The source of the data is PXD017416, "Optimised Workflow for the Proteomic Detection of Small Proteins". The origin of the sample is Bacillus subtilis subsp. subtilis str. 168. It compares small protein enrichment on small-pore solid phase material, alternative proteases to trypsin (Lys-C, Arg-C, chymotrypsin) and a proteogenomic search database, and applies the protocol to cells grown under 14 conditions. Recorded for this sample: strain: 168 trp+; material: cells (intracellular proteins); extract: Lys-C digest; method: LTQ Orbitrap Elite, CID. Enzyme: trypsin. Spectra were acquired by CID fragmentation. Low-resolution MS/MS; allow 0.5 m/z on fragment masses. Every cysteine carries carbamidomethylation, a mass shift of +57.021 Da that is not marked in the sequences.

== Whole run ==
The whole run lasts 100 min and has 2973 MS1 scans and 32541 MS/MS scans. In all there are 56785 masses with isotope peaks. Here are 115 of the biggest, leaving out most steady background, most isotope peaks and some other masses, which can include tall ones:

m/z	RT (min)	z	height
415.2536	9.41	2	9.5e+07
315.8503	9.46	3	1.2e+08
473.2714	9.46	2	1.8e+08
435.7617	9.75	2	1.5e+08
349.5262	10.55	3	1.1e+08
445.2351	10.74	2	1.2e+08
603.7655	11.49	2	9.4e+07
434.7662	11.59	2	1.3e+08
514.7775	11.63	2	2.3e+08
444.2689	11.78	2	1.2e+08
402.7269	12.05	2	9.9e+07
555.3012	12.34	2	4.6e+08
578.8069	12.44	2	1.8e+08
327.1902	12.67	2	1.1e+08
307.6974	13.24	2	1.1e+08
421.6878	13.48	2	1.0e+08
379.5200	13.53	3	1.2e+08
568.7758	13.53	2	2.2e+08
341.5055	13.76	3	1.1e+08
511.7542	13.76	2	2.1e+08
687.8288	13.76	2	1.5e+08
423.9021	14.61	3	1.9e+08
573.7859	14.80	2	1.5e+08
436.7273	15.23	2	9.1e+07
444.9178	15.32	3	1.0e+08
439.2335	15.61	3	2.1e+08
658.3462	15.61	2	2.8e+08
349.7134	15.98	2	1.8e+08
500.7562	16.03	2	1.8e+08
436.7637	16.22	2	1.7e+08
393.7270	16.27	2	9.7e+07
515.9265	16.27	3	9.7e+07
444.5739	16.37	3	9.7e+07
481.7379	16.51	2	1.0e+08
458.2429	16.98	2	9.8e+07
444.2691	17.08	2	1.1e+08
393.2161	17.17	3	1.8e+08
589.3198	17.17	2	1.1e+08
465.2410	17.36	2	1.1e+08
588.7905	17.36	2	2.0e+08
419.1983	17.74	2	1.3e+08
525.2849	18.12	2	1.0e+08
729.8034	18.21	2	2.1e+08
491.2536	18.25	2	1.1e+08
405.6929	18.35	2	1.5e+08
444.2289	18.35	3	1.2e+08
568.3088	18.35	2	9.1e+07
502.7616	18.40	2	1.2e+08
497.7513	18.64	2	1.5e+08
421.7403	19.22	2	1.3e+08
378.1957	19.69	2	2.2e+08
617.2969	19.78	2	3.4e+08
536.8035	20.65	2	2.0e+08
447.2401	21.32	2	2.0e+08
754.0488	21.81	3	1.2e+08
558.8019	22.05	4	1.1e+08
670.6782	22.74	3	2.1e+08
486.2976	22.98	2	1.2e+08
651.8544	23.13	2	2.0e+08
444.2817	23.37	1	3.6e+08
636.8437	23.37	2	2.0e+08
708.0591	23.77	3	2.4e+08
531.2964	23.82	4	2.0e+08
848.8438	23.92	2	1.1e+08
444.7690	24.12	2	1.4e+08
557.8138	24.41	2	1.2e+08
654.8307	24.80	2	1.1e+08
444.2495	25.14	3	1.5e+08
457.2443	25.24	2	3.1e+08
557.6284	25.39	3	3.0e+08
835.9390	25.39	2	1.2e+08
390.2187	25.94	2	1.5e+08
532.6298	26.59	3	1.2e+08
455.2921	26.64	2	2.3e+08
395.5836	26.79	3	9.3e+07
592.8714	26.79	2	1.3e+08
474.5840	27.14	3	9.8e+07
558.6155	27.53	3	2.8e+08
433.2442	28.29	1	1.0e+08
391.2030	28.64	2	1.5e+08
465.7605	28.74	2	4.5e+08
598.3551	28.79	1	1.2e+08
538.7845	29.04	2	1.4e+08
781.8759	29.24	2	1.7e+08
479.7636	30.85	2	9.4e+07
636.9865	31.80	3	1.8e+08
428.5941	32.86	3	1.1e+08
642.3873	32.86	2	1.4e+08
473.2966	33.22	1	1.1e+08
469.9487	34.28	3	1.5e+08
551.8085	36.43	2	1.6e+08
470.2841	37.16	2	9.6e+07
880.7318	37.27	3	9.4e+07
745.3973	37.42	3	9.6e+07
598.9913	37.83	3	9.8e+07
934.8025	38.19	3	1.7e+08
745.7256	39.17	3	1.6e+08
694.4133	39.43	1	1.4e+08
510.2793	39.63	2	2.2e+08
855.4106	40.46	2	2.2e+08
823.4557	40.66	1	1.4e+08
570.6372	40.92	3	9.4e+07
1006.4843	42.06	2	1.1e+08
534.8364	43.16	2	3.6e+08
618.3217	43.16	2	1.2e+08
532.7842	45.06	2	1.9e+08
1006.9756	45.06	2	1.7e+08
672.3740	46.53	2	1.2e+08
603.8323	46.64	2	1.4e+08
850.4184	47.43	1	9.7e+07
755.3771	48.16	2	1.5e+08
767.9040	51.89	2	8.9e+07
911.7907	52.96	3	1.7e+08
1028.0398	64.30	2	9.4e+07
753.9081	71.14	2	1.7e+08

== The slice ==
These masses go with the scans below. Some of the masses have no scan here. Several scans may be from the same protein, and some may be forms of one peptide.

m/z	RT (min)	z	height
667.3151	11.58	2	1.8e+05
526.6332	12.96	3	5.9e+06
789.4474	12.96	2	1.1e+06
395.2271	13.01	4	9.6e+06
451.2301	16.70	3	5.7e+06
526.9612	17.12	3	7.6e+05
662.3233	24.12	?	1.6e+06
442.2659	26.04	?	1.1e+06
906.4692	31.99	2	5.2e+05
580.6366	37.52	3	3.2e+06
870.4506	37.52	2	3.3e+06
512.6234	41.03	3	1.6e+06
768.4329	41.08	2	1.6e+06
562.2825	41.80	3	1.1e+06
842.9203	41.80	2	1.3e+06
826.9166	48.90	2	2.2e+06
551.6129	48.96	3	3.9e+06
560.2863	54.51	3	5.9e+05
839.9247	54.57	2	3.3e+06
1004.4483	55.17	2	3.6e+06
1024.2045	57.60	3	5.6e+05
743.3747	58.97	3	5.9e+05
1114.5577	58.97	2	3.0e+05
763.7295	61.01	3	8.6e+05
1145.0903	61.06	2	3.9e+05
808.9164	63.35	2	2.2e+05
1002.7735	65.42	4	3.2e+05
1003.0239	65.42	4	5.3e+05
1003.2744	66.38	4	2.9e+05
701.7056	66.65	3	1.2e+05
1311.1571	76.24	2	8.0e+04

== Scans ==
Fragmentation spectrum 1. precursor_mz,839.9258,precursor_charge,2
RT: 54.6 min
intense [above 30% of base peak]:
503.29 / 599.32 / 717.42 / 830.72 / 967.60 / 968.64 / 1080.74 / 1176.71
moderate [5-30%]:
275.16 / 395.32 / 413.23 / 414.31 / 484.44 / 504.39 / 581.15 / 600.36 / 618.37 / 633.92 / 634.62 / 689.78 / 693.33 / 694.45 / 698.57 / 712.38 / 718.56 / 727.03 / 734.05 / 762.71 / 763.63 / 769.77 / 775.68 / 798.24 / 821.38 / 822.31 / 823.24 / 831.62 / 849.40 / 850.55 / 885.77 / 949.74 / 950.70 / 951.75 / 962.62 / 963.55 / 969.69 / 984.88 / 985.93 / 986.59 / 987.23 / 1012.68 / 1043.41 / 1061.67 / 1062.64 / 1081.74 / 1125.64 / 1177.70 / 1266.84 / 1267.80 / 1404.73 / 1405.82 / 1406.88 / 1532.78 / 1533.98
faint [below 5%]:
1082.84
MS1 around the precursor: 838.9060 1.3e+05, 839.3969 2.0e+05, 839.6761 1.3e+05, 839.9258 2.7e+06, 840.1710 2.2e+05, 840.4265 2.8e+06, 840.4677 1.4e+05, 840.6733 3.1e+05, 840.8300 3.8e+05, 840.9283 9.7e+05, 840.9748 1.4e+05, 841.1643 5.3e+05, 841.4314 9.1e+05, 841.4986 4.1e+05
Proposed peptide: [+26.0157]-EGAEWIHLVDLDGAK 0.90
Fragment ions: 275.16 y3 | 395.32 b4-H2O | 413.23 b4 | 414.31 b4 M+1 | 484.44 y9^2 | 503.29 y5 | 504.39 y5 M+1 | 599.32 b5 | 618.37 y6 | 633.92 y11^2 | 698.57 y12^2 | 712.38 b6 | 717.42 y7 | 718.56 y7 M+1 | 734.05 y13^2 | 762.71 y14^2 | 821.38 a7 | 849.40 b7 | 850.55 b7 M+1 | 962.62 b8 | 963.55 b8 M+1 | 967.60 y9 | 968.64 y9 M+1 | 1061.67 b9 | 1080.74 y10 | 1081.74 y10 M+1 | 1176.71 b10 | 1177.70 b10 M+1 | 1266.84 y11 | 1267.80 y11 M+1 | 1404.73 b12 | 1405.82 b12 M+1 | 1532.78 b14

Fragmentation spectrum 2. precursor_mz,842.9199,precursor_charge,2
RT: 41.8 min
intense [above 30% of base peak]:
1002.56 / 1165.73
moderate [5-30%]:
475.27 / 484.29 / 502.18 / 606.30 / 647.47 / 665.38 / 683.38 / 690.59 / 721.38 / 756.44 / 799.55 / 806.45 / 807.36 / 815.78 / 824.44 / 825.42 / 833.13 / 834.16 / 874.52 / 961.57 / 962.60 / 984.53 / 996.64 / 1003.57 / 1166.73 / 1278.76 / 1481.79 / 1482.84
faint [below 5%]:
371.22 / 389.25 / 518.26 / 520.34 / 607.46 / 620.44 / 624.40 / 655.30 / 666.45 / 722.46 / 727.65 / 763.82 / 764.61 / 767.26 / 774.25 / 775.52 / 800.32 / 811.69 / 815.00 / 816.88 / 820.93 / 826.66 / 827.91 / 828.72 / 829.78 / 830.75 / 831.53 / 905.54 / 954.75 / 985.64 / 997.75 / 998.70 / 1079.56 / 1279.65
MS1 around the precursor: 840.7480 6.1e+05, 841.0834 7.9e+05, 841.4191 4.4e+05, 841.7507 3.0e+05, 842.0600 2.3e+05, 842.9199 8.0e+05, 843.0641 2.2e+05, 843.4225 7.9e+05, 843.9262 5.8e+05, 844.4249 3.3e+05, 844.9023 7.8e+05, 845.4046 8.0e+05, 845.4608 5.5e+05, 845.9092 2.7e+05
Proposed peptide: SAFTLYPAIDMRN[+0.9840]GK 0.95
Fragment ions: 389.25 b4-H2O | 475.27 y4 | 502.18 b5-H2O or y9^2 | 520.34 b5 | 606.30 y5 | 607.46 y5 M+1 | 655.30 a6 | 665.38 b6-H2O | 666.45 b6-H2O M+1 | 683.38 b6 | 690.59 y12^2 | 721.38 y6 | 722.46 y6 M+1 | 799.55 y14^2 | 834.16 precursor-H2O^2 | 905.54 y8 | 984.53 y9-H2O | 985.64 y9-H2O M+1 | 1002.56 y9 | 1003.57 y9 M+1 | 1079.56 b10 | 1165.73 y10 | 1166.73 y10 M+1 | 1278.76 y11 | 1279.65 y11 M+1 | 1481.79 b13 | 1482.84 b13 M+1

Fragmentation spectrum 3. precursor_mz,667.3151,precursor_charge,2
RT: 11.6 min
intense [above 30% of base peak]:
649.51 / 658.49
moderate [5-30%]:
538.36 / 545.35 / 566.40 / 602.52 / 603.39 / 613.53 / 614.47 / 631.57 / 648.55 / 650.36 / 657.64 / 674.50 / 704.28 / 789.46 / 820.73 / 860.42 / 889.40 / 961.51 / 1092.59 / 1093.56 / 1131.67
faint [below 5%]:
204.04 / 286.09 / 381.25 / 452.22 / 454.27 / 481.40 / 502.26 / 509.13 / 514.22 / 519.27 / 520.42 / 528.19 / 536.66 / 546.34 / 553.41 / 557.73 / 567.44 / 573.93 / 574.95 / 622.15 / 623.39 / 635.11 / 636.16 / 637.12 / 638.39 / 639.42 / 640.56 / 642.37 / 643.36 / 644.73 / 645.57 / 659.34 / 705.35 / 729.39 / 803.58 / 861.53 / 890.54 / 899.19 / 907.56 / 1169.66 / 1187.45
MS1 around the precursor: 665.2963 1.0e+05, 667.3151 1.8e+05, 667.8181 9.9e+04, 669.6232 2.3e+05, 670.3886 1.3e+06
Proposed peptide: ENETADERIEK 0.99
Fragment ions: 528.19 b5-NH3 | 545.35 y4 or b5 | 642.37 b6-H2O | 643.36 b6-NH3 | 658.49 precursor-H2O^2 | 674.50 y5 | 860.42 y7 | 861.53 y7 M+1 | 961.51 y8 | 1169.66 b10-H2O

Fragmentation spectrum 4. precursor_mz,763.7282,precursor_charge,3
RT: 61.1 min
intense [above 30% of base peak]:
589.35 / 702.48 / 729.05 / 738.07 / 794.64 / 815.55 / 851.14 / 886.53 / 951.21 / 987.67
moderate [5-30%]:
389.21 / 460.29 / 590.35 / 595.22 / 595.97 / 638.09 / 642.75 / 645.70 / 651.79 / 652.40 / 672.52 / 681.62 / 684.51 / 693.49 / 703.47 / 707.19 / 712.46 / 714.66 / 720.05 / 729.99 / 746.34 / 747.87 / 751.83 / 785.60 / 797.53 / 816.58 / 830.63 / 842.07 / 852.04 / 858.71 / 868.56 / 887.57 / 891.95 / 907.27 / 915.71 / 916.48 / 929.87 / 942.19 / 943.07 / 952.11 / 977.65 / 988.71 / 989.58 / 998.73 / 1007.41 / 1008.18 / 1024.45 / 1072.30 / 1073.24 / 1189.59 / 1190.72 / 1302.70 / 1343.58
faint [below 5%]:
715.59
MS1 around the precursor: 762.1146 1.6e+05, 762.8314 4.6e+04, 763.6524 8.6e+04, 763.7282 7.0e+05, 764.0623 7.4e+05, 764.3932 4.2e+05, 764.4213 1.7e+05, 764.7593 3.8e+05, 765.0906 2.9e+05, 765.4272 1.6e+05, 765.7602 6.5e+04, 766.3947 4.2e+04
Proposed peptide: ELASGSKEEEEITALIEALEK 0.99
Fragment ions: 389.21 y3 | 460.29 y4 | 589.35 y5 | 590.35 y5 M+1 | 595.22 b11^2 | 651.79 b12^2 | 684.51 y6-H2O | 693.49 b13-H2O^2 | 702.48 y6 | 703.47 y6 M+1 | 729.05 b14-H2O^2 | 738.07 b14^2 | 785.60 b15-H2O^2 | 794.64 b15^2 | 797.53 y7-H2O | 815.55 y7 | 816.58 y7 M+1 | 842.07 b16-H2O^2 | 851.14 b16^2 | 868.56 y8-H2O | 886.53 y8 | 887.57 y8 M+1 | 915.71 b17^2 | 942.19 b18-H2O^2 | 951.21 b18^2 | 987.67 y9 | 998.73 b19-H2O^2 | 1007.41 b19^2 | 1024.45 y19^2 | 1072.30 b20^2 | 1189.59 b11 | 1190.72 b11 M+1 | 1302.70 b12

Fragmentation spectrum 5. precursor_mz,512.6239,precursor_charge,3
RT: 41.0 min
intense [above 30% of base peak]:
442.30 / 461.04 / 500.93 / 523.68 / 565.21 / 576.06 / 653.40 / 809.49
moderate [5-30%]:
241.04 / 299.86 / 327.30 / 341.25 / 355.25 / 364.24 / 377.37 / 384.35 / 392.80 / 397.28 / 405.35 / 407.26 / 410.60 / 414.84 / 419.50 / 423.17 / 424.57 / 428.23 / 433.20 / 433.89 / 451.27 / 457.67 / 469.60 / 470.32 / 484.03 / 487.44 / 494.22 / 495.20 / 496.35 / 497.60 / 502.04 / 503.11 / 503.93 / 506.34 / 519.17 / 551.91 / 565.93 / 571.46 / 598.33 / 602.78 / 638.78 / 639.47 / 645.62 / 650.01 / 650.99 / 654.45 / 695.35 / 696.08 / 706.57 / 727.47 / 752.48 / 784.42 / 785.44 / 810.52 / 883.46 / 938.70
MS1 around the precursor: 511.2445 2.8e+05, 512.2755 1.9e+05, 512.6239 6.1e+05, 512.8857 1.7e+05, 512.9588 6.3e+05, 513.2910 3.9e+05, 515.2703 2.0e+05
Proposed peptide: RIAEQEGVFVFLK 0.99
Fragment ions: 299.86 b5^2 | 327.30 y5^2 | 341.25 b3 | 355.25 b6-H2O^2 | 364.24 b6^2 | 392.80 b7^2 | 405.35 y7^2 | 407.26 y3 | 433.20 b8-H2O^2 | 442.30 b8^2 | 470.32 b4 | 506.34 y4 | 565.21 b10^2 | 598.33 b5 or y10^2 | 638.78 b11^2 | 653.40 y5 | 654.45 y5 M+1 | 695.35 b12^2 | 727.47 b6 | 752.48 y6 | 784.42 b7 | 785.44 b7 M+1 | 809.49 y7 | 810.52 y7 M+1 | 883.46 b8

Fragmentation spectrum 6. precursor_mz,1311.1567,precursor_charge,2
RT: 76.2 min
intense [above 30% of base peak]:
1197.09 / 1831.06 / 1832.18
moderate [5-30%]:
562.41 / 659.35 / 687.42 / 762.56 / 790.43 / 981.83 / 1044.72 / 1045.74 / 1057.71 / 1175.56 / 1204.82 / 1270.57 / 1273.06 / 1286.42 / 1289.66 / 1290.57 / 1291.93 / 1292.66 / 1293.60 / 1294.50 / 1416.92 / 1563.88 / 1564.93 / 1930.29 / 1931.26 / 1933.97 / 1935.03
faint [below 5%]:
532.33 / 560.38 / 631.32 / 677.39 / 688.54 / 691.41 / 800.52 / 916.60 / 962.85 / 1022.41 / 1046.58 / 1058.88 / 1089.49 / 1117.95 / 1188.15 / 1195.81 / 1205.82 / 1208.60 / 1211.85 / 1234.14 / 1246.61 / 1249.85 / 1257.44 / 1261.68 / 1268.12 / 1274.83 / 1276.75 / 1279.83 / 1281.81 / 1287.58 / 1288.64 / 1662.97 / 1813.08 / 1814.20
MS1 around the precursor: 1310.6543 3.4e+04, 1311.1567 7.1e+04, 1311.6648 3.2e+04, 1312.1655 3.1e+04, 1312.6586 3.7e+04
Proposed peptide: DLPAYMVPAVFIQMDELPLTGN[+0.9840]GK isolated at M+1 0.85
Fragment ions: 532.33 a5 | 560.38 b5 | 687.42 y7 | 688.54 y7 M+1 | 691.41 b6 | 762.56 a7 | 790.43 b7 | 800.52 y8 | 1044.72 y10 | 1057.71 b10 | 1058.88 b10 M+1 | 1175.56 y11 | 1197.09 y22^2 | 1204.82 b11 | 1205.82 b11 M+1 | 1416.92 y13 | 1563.88 y14 | 1564.93 y14 M+1 | 1662.97 y15 | 1813.08 y17-H2O | 1814.20 y17-H2O M+1 | 1831.06 y17 | 1832.18 y17 M+1 | 1930.29 y18 | 1931.26 y18 M+1 | 1933.97 b17 | 1935.03 b17 M+1

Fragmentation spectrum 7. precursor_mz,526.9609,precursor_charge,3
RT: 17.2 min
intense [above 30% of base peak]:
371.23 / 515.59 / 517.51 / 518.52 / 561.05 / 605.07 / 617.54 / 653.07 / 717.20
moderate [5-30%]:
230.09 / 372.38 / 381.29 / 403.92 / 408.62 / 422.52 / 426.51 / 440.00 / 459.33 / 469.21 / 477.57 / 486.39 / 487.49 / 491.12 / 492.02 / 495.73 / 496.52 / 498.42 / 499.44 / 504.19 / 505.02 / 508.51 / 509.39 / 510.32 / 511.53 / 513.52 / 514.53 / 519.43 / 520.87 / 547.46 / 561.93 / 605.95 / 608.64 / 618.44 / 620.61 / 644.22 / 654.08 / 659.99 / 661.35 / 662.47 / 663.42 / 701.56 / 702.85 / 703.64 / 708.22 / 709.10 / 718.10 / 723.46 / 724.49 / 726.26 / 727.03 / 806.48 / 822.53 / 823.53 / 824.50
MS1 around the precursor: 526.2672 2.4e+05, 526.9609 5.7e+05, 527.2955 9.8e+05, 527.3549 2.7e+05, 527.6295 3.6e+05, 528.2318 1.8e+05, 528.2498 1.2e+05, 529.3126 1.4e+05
Proposed peptide: RVN[+0.9840]DRHVIEIAQK 0.98
Fragment ions: 371.23 b3 | 372.38 b3 M+1 | 440.00 b7^2 | 459.33 y4 | 496.52 b8^2 | 547.46 y9^2 | 561.05 b9^2 | 605.07 y10^2 | 617.54 b10^2 | 653.07 b11^2 | 662.47 y11^2 | 701.56 y6 | 717.20 b12^2

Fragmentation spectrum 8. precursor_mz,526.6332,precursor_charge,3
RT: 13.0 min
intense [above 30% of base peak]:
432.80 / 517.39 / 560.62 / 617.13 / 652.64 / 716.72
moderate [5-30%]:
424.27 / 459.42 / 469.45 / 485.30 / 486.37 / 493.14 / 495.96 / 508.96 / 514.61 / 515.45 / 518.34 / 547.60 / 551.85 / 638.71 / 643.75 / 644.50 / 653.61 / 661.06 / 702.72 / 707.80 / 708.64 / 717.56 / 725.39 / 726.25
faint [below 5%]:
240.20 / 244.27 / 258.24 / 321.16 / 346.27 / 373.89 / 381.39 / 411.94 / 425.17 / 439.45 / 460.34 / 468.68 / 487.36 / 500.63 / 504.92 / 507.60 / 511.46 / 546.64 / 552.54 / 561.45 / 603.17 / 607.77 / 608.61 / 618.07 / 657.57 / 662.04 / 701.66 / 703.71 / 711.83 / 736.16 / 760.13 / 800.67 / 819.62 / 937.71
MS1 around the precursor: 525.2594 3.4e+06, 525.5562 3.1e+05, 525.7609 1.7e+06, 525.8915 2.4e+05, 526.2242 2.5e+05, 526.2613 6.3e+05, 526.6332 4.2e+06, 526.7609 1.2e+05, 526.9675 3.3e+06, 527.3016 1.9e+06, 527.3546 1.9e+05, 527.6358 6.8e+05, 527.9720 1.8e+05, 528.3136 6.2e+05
Compared with scan 7, the neutral mass is about 0.98 Da lighter. Shared peaks include that scan's b9^2, b10^2, b11^2, b12^2, y4 and y9^2.
Proposed peptide: RVNDRHVIEIAQK 0.99
Fragment ions: 346.27 y3 | 459.42 y4 | 460.34 y4 M+1 | 469.45 y8^2 | 485.30 b4 | 486.37 b4 M+1 | 495.96 b8^2 | 547.60 y9^2 | 560.62 b9^2 | 617.13 b10^2 | 652.64 b11^2 | 707.80 b12-H2O^2 or b12-NH3^2 | 716.72 b12^2

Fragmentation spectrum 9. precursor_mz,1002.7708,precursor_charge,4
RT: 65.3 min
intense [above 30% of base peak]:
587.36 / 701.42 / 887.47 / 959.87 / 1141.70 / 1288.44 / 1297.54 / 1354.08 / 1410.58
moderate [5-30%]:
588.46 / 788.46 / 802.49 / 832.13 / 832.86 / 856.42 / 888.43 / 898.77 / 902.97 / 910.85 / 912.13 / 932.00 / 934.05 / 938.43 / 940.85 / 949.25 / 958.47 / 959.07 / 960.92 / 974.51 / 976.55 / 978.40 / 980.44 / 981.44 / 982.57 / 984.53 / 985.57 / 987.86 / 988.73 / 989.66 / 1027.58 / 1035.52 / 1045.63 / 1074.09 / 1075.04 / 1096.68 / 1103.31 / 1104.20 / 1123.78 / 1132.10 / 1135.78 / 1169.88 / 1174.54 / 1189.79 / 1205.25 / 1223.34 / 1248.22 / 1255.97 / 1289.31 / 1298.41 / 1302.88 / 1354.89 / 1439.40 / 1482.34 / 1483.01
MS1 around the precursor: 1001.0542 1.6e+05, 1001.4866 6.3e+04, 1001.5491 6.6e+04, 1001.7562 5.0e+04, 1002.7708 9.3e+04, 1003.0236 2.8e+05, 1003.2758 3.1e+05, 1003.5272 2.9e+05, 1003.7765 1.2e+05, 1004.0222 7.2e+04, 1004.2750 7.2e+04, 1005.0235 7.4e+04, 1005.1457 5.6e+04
Proposed peptide: VEIGGGIRSENDVYEYLSAGVERVILGSSAVSNPPFVK 0.90
Fragment ions: 587.36 y5 | 588.46 y5 M+1 | 701.42 y6 | 788.46 y7 | 887.47 y8 | 888.43 y8 M+1 | 958.47 y9 | 959.87 b27^3 | 1045.63 y10 | 1141.70 b33^3 | 1169.88 b22^2 | 1288.44 b24-H2O^2 or b37^3 | 1297.54 b24^2 | 1354.08 b25^2 | 1410.58 b26^2 | 1482.34 b28^2

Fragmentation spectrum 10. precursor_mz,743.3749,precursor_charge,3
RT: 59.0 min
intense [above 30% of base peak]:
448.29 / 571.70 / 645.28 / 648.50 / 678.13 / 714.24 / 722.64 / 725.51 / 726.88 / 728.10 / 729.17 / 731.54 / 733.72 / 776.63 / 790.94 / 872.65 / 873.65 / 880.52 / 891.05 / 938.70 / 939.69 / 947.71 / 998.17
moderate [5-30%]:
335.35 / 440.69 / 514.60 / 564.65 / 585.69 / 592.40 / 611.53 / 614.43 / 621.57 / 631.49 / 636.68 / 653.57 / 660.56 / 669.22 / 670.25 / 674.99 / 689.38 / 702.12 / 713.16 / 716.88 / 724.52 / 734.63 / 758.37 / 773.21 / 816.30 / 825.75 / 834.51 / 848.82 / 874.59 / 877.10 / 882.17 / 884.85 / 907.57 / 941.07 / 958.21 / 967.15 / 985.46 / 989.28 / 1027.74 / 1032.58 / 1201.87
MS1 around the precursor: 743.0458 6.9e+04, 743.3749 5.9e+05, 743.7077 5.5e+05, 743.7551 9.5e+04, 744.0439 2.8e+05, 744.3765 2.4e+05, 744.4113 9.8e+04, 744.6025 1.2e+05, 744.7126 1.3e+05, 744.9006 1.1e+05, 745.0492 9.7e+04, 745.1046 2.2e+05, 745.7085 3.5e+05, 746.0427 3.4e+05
Proposed peptide: TTRMNYLFDFYQSLLTSK 0.99
Fragment ions: 335.35 y3 | 448.29 y4 | 514.60 b8^2 | 571.70 b9^2 | 631.49 y6-NH3 | 645.28 b10^2 | 648.50 y6 | 674.99 y11^2 | 726.88 b11^2 | 731.54 y12^2 | 776.63 y7 | 790.94 b12^2 | 834.51 b13^2 | 880.52 b7 | 882.17 b14-H2O^2 | 891.05 b14^2 | 938.70 b15-H2O^2 | 939.69 y8 | 947.71 b15^2 | 989.28 b16-H2O^2 | 998.17 b16^2 | 1027.74 b8 | 1032.58 b17-H2O^2 | 1201.87 y10

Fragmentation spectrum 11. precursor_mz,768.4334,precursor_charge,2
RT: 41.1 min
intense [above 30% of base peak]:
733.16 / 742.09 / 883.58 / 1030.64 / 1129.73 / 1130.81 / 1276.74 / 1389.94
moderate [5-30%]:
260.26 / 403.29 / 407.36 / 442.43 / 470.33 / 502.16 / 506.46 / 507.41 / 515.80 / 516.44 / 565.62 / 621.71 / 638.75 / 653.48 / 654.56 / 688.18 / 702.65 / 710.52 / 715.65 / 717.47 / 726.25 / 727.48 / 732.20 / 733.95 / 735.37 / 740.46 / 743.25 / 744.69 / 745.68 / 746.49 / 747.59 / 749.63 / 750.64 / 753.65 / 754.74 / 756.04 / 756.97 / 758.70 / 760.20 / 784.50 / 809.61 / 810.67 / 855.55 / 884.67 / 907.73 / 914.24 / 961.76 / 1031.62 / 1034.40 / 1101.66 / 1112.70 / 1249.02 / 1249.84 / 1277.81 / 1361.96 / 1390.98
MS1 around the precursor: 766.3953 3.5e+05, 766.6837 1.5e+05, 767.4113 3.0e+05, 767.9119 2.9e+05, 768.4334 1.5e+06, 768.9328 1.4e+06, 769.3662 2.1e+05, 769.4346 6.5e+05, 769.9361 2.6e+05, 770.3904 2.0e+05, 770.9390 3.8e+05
The same neutral mass as scan 5, at another charge and at about the same time. The peaks in common include scan 5's b6, b7, b8, b10^2, y3, y4, y5 and y7.
Proposed peptide: RIAEQEGVFVFLK 0.99
Fragment ions: 260.26 y2 | 407.36 y3 | 442.43 a4 or b8^2 | 470.33 b4 | 506.46 y4 | 565.62 b10^2 | 653.48 y5 | 654.56 y5 M+1 | 710.52 b6-NH3 | 727.48 b6 | 784.50 b7 | 809.61 y7 | 855.55 a8 | 883.58 b8 | 884.67 b8 M+1 | 1030.64 b9 | 1031.62 b9 M+1 | 1101.66 a10 | 1112.70 b10-NH3 | 1129.73 b10 | 1130.81 b10 M+1 | 1276.74 b11 | 1277.81 b11 M+1 | 1389.94 b12 | 1390.98 b12 M+1

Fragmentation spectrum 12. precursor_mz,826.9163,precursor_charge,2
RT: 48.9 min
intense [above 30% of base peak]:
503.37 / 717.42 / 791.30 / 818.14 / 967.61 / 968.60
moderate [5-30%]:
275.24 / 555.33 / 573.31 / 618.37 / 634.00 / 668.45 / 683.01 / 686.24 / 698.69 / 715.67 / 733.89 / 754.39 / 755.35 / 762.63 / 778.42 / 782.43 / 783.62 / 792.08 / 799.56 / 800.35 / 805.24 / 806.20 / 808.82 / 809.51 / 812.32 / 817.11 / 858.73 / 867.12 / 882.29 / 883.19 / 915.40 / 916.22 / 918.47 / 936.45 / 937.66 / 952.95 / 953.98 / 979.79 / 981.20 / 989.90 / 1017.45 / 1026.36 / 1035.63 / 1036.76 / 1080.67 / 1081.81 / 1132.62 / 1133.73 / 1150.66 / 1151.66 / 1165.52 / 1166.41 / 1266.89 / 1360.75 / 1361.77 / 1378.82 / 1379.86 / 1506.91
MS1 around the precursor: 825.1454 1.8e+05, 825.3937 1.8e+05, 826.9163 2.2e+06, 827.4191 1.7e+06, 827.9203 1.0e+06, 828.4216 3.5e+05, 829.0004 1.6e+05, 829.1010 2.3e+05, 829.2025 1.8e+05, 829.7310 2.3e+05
Against scan 1, this peptide measures about 26.02 Da lighter. The peaks in common include that scan's y7, y9, y10, y11, y11^2, y12^2, y13^2 and y14^2. Shifted by that mass: that scan's b5 to 573.31, b6 to 686.24, b8 to 936.45, b9 to 1035.63, b10 to 1150.66.
Proposed peptide: EGAEWIHLVDLDGAK 0.99
Fragment ions: 275.24 y3 | 503.37 y5 | 555.33 b5-H2O | 573.31 b5 | 618.37 y6 | 634.00 y11^2 | 668.45 b6-H2O | 686.24 b6 | 698.69 y12^2 | 717.42 y7 | 733.89 y13^2 | 762.63 y14^2 | 818.14 precursor-H2O^2 | 918.47 b8-H2O | 936.45 b8 | 967.61 y9 | 968.60 y9 M+1 | 1035.63 b9 | 1080.67 y10 | 1081.81 y10 M+1 | 1132.62 b10-H2O | 1133.73 b10-H2O M+1 | 1150.66 b10 | 1151.66 b10 M+1 | 1266.89 y11 | 1360.75 b12-H2O | 1361.77 b12-H2O M+1 | 1378.82 b12 or y12-NH3

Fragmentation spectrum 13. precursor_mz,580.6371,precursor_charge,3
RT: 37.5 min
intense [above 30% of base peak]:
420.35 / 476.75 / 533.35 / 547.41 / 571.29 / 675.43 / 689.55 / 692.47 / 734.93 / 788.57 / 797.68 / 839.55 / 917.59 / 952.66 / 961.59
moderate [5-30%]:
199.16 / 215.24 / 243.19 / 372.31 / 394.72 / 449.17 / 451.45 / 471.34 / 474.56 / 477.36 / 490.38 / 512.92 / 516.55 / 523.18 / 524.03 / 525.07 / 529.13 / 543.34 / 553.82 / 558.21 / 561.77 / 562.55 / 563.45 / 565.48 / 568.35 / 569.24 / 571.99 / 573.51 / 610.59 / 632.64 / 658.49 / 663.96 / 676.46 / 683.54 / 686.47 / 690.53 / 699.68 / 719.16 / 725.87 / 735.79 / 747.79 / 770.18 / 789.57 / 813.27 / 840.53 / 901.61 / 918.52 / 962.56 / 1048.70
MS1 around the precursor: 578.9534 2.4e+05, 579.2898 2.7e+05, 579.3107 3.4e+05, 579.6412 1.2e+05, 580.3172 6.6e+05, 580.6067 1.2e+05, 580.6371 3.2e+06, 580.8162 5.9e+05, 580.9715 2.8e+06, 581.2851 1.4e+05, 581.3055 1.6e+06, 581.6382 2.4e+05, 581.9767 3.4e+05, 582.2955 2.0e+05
Proposed peptide: HESPQIFIIQN[+0.9840]GEVK 0.95
Fragment ions: 394.72 y7^2 | 420.35 b7^2 | 451.45 y8^2 or b4 | 476.75 b8^2 | 525.07 y9^2 | 533.35 b9^2 | 547.41 y5 | 675.43 y6 | 676.46 y6 M+1 | 683.54 b12^2 | 692.47 b6 | 788.57 y7 | 789.57 y7 M+1 | 797.68 b14^2 | 839.55 b7 | 840.53 b7 M+1 | 901.61 y8 | 952.66 b8 | 1048.70 y9

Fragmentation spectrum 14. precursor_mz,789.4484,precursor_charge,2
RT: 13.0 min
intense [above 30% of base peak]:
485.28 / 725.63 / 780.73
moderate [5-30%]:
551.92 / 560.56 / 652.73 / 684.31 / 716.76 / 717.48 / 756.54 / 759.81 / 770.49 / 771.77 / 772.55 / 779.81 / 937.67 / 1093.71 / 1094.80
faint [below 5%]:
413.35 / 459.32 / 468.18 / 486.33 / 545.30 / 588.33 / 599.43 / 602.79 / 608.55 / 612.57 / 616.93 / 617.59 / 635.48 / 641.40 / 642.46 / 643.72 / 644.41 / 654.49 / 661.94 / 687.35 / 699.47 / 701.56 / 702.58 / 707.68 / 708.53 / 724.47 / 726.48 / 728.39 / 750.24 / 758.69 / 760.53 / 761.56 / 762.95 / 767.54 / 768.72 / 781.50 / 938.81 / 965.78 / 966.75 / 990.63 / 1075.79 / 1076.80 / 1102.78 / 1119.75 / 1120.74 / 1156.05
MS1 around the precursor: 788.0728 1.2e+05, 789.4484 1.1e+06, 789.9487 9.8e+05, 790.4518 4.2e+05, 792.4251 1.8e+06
Same neutral mass as scan 8, at another charge and at about the same time. Shared peaks include that scan's b4, b9^2, b12^2 and y4.
Proposed peptide: RVNDRHVIEIAQK 0.99
Fragment ions: 459.32 y4 | 468.18 b4-NH3 | 485.28 b4 | 486.33 b4 M+1 | 560.56 b9^2 | 588.33 y5 | 641.40 b5 | 642.46 b5 M+1 | 652.73 b11^2 or y11-H2O^2 | 661.94 y11^2 | 701.56 y6 | 716.76 b12^2 | 780.73 precursor-H2O^2 | 937.67 y8 | 938.81 y8 M+1 | 990.63 b8 | 1093.71 y9 | 1094.80 y9 M+1 | 1119.75 b9 | 1120.74 b9 M+1

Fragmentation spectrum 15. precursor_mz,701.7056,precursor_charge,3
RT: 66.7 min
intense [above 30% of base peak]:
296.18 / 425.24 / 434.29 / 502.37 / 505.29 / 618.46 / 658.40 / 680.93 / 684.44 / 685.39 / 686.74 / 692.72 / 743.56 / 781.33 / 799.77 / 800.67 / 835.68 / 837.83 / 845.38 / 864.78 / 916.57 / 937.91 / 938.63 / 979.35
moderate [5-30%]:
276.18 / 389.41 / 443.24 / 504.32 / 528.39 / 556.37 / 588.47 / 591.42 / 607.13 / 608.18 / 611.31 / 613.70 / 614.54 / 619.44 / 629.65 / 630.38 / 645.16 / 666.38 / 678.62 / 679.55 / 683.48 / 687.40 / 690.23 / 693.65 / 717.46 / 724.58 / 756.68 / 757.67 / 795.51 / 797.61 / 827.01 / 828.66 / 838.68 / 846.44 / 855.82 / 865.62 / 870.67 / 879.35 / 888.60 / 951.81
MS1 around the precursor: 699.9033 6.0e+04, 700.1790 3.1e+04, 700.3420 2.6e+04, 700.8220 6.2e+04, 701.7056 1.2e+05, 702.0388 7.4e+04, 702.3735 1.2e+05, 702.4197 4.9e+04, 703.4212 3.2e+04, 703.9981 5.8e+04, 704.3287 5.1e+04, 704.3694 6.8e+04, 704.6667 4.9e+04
Proposed peptide: DLFQSPTVEGLAQVIASAEK 0.99
Fragment ions: 276.18 y2 | 434.29 y4 | 504.32 b4 | 505.29 y5 | 591.42 b5 | 618.46 y6 | 619.44 y6 M+1 | 717.46 y7 | 743.56 b14^2 | 800.67 y16^2 | 835.68 b16^2 | 845.38 y8 | 846.44 y8 M+1 | 864.78 y17^2 | 879.35 b17^2 | 888.60 b8 | 916.57 y9 | 937.91 y18^2 | 979.35 b19^2

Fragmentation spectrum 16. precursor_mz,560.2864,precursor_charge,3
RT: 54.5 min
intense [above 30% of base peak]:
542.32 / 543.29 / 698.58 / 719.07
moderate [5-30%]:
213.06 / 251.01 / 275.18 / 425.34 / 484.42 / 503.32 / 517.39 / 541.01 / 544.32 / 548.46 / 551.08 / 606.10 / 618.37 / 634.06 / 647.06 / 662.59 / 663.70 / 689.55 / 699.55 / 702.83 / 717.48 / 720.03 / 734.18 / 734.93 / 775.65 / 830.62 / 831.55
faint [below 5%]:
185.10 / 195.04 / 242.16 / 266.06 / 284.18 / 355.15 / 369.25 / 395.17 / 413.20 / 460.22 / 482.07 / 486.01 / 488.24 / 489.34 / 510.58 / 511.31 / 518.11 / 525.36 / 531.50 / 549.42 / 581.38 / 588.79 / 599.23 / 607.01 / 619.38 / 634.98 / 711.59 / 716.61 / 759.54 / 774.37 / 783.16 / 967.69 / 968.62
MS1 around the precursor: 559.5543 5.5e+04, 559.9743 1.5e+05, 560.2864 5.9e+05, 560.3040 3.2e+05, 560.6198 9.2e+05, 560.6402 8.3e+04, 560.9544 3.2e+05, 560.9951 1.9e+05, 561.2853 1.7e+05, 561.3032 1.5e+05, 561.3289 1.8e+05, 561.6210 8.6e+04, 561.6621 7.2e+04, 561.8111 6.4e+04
The same neutral mass as scan 1, at another charge and at about the same time. Recurring here: that scan's y5, y6, y7, y9, y9^2, y11^2, y12^2 and y13^2.
Proposed peptide: [+26.0157]-EGAEWIHLVDLDGAK 0.65
Fragment ions: 185.10 a2 | 213.06 b2 | 275.18 y3 | 284.18 b3 | 395.17 b4-H2O | 413.20 b4 | 425.34 b7^2 | 484.42 y9^2 | 503.32 y5 | 531.50 b9^2 | 541.01 y10^2 | 599.23 b5 | 618.37 y6 | 619.38 y6 M+1 | 634.06 y11^2 | 689.55 y12-H2O^2 | 698.58 y12^2 | 717.48 y7 | 734.18 y13^2 | 830.62 y8 | 967.69 y9

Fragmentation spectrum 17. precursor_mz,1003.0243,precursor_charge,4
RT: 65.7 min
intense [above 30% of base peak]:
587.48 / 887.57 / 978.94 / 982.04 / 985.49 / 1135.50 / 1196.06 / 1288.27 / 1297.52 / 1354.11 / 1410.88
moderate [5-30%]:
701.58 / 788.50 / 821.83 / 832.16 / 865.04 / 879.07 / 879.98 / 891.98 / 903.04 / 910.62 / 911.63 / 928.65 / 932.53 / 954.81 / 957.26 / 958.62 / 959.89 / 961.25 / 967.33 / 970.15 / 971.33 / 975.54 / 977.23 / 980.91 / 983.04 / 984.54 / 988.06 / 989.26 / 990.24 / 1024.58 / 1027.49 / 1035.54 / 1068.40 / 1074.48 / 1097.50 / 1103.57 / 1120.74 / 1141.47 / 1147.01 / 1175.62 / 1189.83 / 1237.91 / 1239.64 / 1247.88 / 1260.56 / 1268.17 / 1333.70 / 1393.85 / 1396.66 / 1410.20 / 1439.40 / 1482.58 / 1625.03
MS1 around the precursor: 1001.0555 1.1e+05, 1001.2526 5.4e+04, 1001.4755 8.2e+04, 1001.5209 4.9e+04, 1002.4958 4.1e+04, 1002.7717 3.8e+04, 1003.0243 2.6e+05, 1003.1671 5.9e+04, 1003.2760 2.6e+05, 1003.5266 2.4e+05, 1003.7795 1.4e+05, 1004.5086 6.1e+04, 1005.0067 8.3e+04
Proposed peptide: VEIGGGIRSEN[+0.9840]DVYEYLSAGVERVILGSSAVSNPPFVK 0.40; alternatively VEIGGGIRSENDVYEYLSAGVERVILGSSAVSNPPFVK isolated at M+1 0.20; alternatively VEIGGGIRSENDVYEYLSAGVER[+0.9840]VILGSSAVSNPPFVK 0.05
Fragment ions, taking the likeliest candidate: 587.48 y5 | 701.58 y6 | 788.50 y7 | 887.57 y8 | 891.98 b16^2 | 958.62 y9 | 978.94 y19^2 | 1027.49 b19^2 or y10-H2O | 1189.83 y12 | 1196.06 y23^2 | 1260.56 y24^2 | 1297.52 b24^2 | 1354.11 b25^2 | 1410.88 b26^2 | 1439.40 b27^2

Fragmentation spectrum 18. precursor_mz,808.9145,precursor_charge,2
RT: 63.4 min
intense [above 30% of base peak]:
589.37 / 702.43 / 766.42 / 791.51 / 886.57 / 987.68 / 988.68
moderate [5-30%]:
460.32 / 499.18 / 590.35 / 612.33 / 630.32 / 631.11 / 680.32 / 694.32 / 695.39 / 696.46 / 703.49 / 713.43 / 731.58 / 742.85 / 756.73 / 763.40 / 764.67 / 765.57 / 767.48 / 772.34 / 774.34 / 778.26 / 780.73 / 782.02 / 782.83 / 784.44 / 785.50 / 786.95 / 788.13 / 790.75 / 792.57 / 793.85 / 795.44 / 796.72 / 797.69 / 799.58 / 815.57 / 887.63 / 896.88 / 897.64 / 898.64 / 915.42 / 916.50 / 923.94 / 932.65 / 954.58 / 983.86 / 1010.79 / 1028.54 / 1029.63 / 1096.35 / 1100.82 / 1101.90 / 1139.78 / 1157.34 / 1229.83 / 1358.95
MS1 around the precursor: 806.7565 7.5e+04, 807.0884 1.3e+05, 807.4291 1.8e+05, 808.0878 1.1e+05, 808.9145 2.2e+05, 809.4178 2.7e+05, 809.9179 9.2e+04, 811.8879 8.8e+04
Relative to scan 4, this peptide measures about 672.35 Da lighter. Recurring here: scan 4's y4, y5, y6, y7, y8 and y9. Moved by the same mass: that scan's b12 to 630.32 (b5 here).
Proposed peptide: EEEEITALIEALEK 0.99
Fragment ions: 460.32 y4 | 499.18 b4-H2O | 589.37 y5 | 590.35 y5 M+1 | 612.33 b5-H2O | 630.32 b5 | 702.43 y6 | 703.49 y6 M+1 | 713.43 b6-H2O | 784.44 b7-H2O | 785.50 b7-H2O M+1 | 815.57 y7 | 886.57 y8 | 887.63 y8 M+1 | 915.42 b8 | 916.50 b8 M+1 | 987.68 y9 | 988.68 y9 M+1 | 1028.54 b9 | 1029.63 b9 M+1 | 1100.82 y10 | 1101.90 y10 M+1 | 1229.83 y11

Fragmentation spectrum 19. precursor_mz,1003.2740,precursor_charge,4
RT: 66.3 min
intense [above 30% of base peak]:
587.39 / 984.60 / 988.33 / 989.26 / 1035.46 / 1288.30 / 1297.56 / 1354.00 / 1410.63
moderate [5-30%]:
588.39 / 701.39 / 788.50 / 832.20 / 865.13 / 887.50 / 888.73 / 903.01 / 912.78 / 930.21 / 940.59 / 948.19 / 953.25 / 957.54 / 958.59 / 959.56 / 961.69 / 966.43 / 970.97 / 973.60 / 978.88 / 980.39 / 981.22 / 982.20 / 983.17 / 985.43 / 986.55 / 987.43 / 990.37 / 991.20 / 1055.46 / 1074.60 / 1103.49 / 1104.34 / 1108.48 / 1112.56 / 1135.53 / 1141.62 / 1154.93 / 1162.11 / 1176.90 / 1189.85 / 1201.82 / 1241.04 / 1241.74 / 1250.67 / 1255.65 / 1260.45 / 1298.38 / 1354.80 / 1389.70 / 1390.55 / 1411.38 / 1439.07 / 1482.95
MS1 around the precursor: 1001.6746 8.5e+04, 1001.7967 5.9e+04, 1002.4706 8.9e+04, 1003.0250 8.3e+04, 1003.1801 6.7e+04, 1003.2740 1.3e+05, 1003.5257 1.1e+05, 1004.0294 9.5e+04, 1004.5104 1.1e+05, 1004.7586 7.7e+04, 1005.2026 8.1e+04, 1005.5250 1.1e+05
Proposed peptide: VEIGGGIRSENDVYEYLSAGVERVILGSSAVSNPPFVK isolated at M+2 0.85; alternatively VEIGGGIRSEN[+0.9840]DVYEYLSAGVERVILGSSAVSNPPFVK isolated at M+1 0.05
Either deamidation, or the instrument picked a heavier isotope.
Fragment ions, taking the likeliest candidate: 587.39 y5 | 588.39 y5 M+1 | 701.39 y6 | 788.50 y7 | 887.50 y8 | 940.59 y9-H2O or b26^3 | 948.19 b17^2 | 958.59 y9 | 966.43 y27^3 | 978.88 y19^2 | 1055.46 b20^2 | 1112.56 b11 | 1260.45 y24^2 | 1288.30 b37^3 or b24-H2O^2 | 1297.56 b24^2 | 1354.00 b25^2 | 1410.63 b26^2 | 1439.07 b27^2

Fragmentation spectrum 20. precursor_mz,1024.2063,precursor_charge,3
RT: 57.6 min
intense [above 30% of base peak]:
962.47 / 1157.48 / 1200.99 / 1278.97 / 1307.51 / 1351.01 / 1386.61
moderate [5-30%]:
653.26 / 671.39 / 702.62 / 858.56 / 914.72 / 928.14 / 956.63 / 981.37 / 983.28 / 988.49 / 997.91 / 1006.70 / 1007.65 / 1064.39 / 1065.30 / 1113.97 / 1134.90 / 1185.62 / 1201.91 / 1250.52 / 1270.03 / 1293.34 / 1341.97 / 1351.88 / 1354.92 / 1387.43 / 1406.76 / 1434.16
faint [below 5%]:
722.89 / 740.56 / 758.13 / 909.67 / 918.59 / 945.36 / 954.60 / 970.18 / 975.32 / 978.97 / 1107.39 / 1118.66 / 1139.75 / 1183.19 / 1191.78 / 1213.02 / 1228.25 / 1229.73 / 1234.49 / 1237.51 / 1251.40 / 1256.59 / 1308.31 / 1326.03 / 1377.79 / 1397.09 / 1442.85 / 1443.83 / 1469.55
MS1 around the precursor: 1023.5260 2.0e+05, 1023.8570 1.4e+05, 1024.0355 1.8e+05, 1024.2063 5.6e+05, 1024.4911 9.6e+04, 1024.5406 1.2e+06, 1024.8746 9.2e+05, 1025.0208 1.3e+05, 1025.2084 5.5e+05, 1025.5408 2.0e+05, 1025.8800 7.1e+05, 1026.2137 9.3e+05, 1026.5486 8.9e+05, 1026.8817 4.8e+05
Proposed peptide: unknown

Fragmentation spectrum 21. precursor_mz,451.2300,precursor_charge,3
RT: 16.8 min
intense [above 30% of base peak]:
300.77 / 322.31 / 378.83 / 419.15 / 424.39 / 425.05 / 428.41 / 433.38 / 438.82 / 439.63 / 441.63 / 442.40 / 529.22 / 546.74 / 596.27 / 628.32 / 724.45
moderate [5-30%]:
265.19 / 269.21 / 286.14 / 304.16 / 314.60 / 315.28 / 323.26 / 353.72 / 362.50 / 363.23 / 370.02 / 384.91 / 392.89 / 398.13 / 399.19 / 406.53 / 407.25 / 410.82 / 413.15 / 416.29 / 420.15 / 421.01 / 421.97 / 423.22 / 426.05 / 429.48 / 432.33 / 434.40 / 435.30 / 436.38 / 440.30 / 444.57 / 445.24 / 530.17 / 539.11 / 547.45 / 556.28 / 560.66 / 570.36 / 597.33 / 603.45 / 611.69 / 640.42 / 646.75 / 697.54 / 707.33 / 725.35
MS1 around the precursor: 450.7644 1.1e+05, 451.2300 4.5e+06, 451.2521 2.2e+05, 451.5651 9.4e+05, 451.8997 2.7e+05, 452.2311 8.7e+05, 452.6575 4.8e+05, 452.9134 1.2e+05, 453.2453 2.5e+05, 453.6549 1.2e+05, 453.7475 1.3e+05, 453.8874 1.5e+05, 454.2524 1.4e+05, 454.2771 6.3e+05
Proposed peptide: CVRLVQGDYNK 0.99
Fragment ions: 378.83 b6^2 | 407.25 b7^2 or y3-NH3 | 416.29 b3 | 424.39 y3 | 529.22 b4 | 530.17 b4 M+1 | 539.11 y4 | 546.74 y9^2 or b9^2 | 596.27 y5 or y10^2 | 603.45 b10^2 | 628.32 b5 | 724.45 y6 | 725.35 y6 M+1

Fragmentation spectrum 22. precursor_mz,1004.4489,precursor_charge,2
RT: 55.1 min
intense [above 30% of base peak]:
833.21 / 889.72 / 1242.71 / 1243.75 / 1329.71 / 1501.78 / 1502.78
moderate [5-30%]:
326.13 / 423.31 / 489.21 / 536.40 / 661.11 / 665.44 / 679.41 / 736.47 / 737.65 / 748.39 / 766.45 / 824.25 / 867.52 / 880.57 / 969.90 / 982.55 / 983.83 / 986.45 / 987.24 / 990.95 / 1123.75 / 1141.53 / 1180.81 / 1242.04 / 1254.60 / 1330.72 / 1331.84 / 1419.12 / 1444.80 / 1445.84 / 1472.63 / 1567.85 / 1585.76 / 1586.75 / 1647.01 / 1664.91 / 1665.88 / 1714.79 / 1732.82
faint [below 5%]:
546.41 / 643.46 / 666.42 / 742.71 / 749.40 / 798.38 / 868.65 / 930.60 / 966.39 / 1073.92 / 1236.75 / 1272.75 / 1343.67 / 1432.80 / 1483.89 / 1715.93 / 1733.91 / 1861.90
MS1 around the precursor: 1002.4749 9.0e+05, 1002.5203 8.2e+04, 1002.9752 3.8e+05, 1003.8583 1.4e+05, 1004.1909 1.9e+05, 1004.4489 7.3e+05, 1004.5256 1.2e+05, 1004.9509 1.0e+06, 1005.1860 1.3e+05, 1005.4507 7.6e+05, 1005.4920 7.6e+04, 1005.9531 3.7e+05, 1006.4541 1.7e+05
Proposed peptide: ETIYGDSPYDMAELFEK 0.99
Fragment ions: 326.13 b3-H2O | 423.31 y3 | 489.21 b4-H2O | 536.40 y4 | 546.41 b5-H2O | 665.44 y5 | 666.42 y5 M+1 | 679.41 b6 | 736.47 y6 | 737.65 y6 M+1 | 748.39 b7-H2O | 766.45 b7 | 833.21 y14^2 | 867.52 y7 | 868.65 y7 M+1 | 880.57 y15-H2O^2 | 889.72 y15^2 | 982.55 y8 | 1141.53 b10 | 1242.71 y10 | 1243.75 y10 M+1 | 1254.60 b11-H2O | 1272.75 b11 | 1329.71 y11 | 1330.72 y11 M+1 | 1343.67 b12 | 1444.80 y12 | 1445.84 y12 M+1 | 1472.63 b13 | 1501.78 y13 | 1502.78 y13 M+1 | 1567.85 b14-H2O | 1585.76 b14 | 1586.75 b14 M+1 | 1664.91 y14 | 1665.88 y14 M+1 | 1714.79 b15-H2O | 1715.93 b15-H2O M+1 | 1732.82 b15 | 1733.91 b15 M+1

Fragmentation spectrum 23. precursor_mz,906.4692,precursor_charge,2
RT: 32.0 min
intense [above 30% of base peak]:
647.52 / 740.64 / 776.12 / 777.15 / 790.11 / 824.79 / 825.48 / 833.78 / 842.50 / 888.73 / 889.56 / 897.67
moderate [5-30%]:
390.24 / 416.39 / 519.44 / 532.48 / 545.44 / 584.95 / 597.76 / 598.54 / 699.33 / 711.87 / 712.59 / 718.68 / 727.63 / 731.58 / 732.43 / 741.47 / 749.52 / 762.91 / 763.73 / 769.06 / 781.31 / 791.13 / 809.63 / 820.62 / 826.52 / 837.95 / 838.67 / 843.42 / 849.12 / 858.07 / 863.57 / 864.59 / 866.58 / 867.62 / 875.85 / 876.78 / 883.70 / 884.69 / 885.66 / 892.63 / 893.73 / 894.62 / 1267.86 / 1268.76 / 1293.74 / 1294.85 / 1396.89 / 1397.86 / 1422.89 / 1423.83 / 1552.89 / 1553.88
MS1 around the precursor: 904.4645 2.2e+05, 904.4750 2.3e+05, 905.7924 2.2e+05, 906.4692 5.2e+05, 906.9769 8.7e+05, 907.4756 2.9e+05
Proposed peptide: unidentified

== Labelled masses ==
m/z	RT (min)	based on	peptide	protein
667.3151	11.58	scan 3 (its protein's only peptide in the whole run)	ENETADERIEK	yacP (rests on one peptide)
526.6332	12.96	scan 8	RVNDRHVIEIAQK	hisA
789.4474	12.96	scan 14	RVNDRHVIEIAQK	hisA
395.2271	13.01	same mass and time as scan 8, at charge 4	RVNDRHVIEIAQK	hisA
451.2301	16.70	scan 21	CVRLVQGDYNK	hisA
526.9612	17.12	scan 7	RVN[+0.9840]DRHVIEIAQK	hisA
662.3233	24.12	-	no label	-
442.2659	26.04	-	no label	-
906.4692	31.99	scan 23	no label	-
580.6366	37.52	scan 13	HESPQIFIIQN[+0.9840]GEVK	brxC
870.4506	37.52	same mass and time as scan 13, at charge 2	HESPQIFIIQN[+0.9840]GEVK	brxC
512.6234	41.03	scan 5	RIAEQEGVFVFLK	brxC
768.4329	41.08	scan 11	RIAEQEGVFVFLK	brxC
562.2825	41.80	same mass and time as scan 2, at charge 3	SAFTLYPAIDMRN[+0.9840]GK	hisA
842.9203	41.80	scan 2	SAFTLYPAIDMRN[+0.9840]GK	hisA
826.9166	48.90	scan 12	EGAEWIHLVDLDGAK	hisA
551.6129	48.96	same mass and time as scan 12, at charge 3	EGAEWIHLVDLDGAK	hisA
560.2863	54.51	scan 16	[+26.0157]-EGAEWIHLVDLDGAK (uncertain)	hisA, if the peptide is right
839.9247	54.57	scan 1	[+26.0157]-EGAEWIHLVDLDGAK	hisA
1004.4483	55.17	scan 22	ETIYGDSPYDMAELFEK	hisA
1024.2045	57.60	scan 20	no label	-
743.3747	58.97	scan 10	TTRMNYLFDFYQSLLTSK	ylxM
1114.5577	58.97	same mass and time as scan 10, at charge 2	TTRMNYLFDFYQSLLTSK	ylxM
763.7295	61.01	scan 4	ELASGSKEEEEITALIEALEK	ylxM
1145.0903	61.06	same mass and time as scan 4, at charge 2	ELASGSKEEEEITALIEALEK	ylxM
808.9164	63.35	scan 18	EEEEITALIEALEK	ylxM
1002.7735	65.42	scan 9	VEIGGGIRSENDVYEYLSAGVERVILGSSAVSNPPFVK	hisA
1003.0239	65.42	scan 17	VEIGGGIRSEN[+0.9840]DVYEYLSAGVERVILGSSAVSNPPFVK (only a guess)	hisA, if the peptide is right
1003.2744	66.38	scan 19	VEIGGGIRSENDVYEYLSAGVERVILGSSAVSNPPFVK isolated at M+2	hisA
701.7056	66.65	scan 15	DLFQSPTVEGLAQVIASAEK	srfAA
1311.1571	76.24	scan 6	DLPAYMVPAVFIQMDELPLTGN[+0.9840]GK isolated at M+1	srfAA

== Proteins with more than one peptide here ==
- Scans 1, 2, 7, 8, 9, 12, 14, 19, 21 and 22: 6 peptides of 1-(5-phosphoribosyl)-5-[(5-phosphoribosylamino)methylideneamino] imidazole-4-carboxamide isomerase (hisA, O35006). These scans cover residues 2-59, 63-75 and 80-117 of its 245 residues. Scans 16 and 17 may belong here too.
- Scans 4, 10 and 18: 3 peptides of UPF0122 protein YlxM (ylxM, P37104). These scans cover residues 6-23 and 88-108 of its 110 residues.
- Scans 5, 11 and 13: 2 peptides of Monothiol bacilliredoxin BrxC (brxC, P39914). These scans cover residues 14-26 and 76-90 of its 108 residues.
- Scans 6 and 15: 2 peptides of Surfactin synthase subunit 1 (srfAA, P27206). These scans cover residues 1966-1989 and 2067-2086 of its 3587 residues.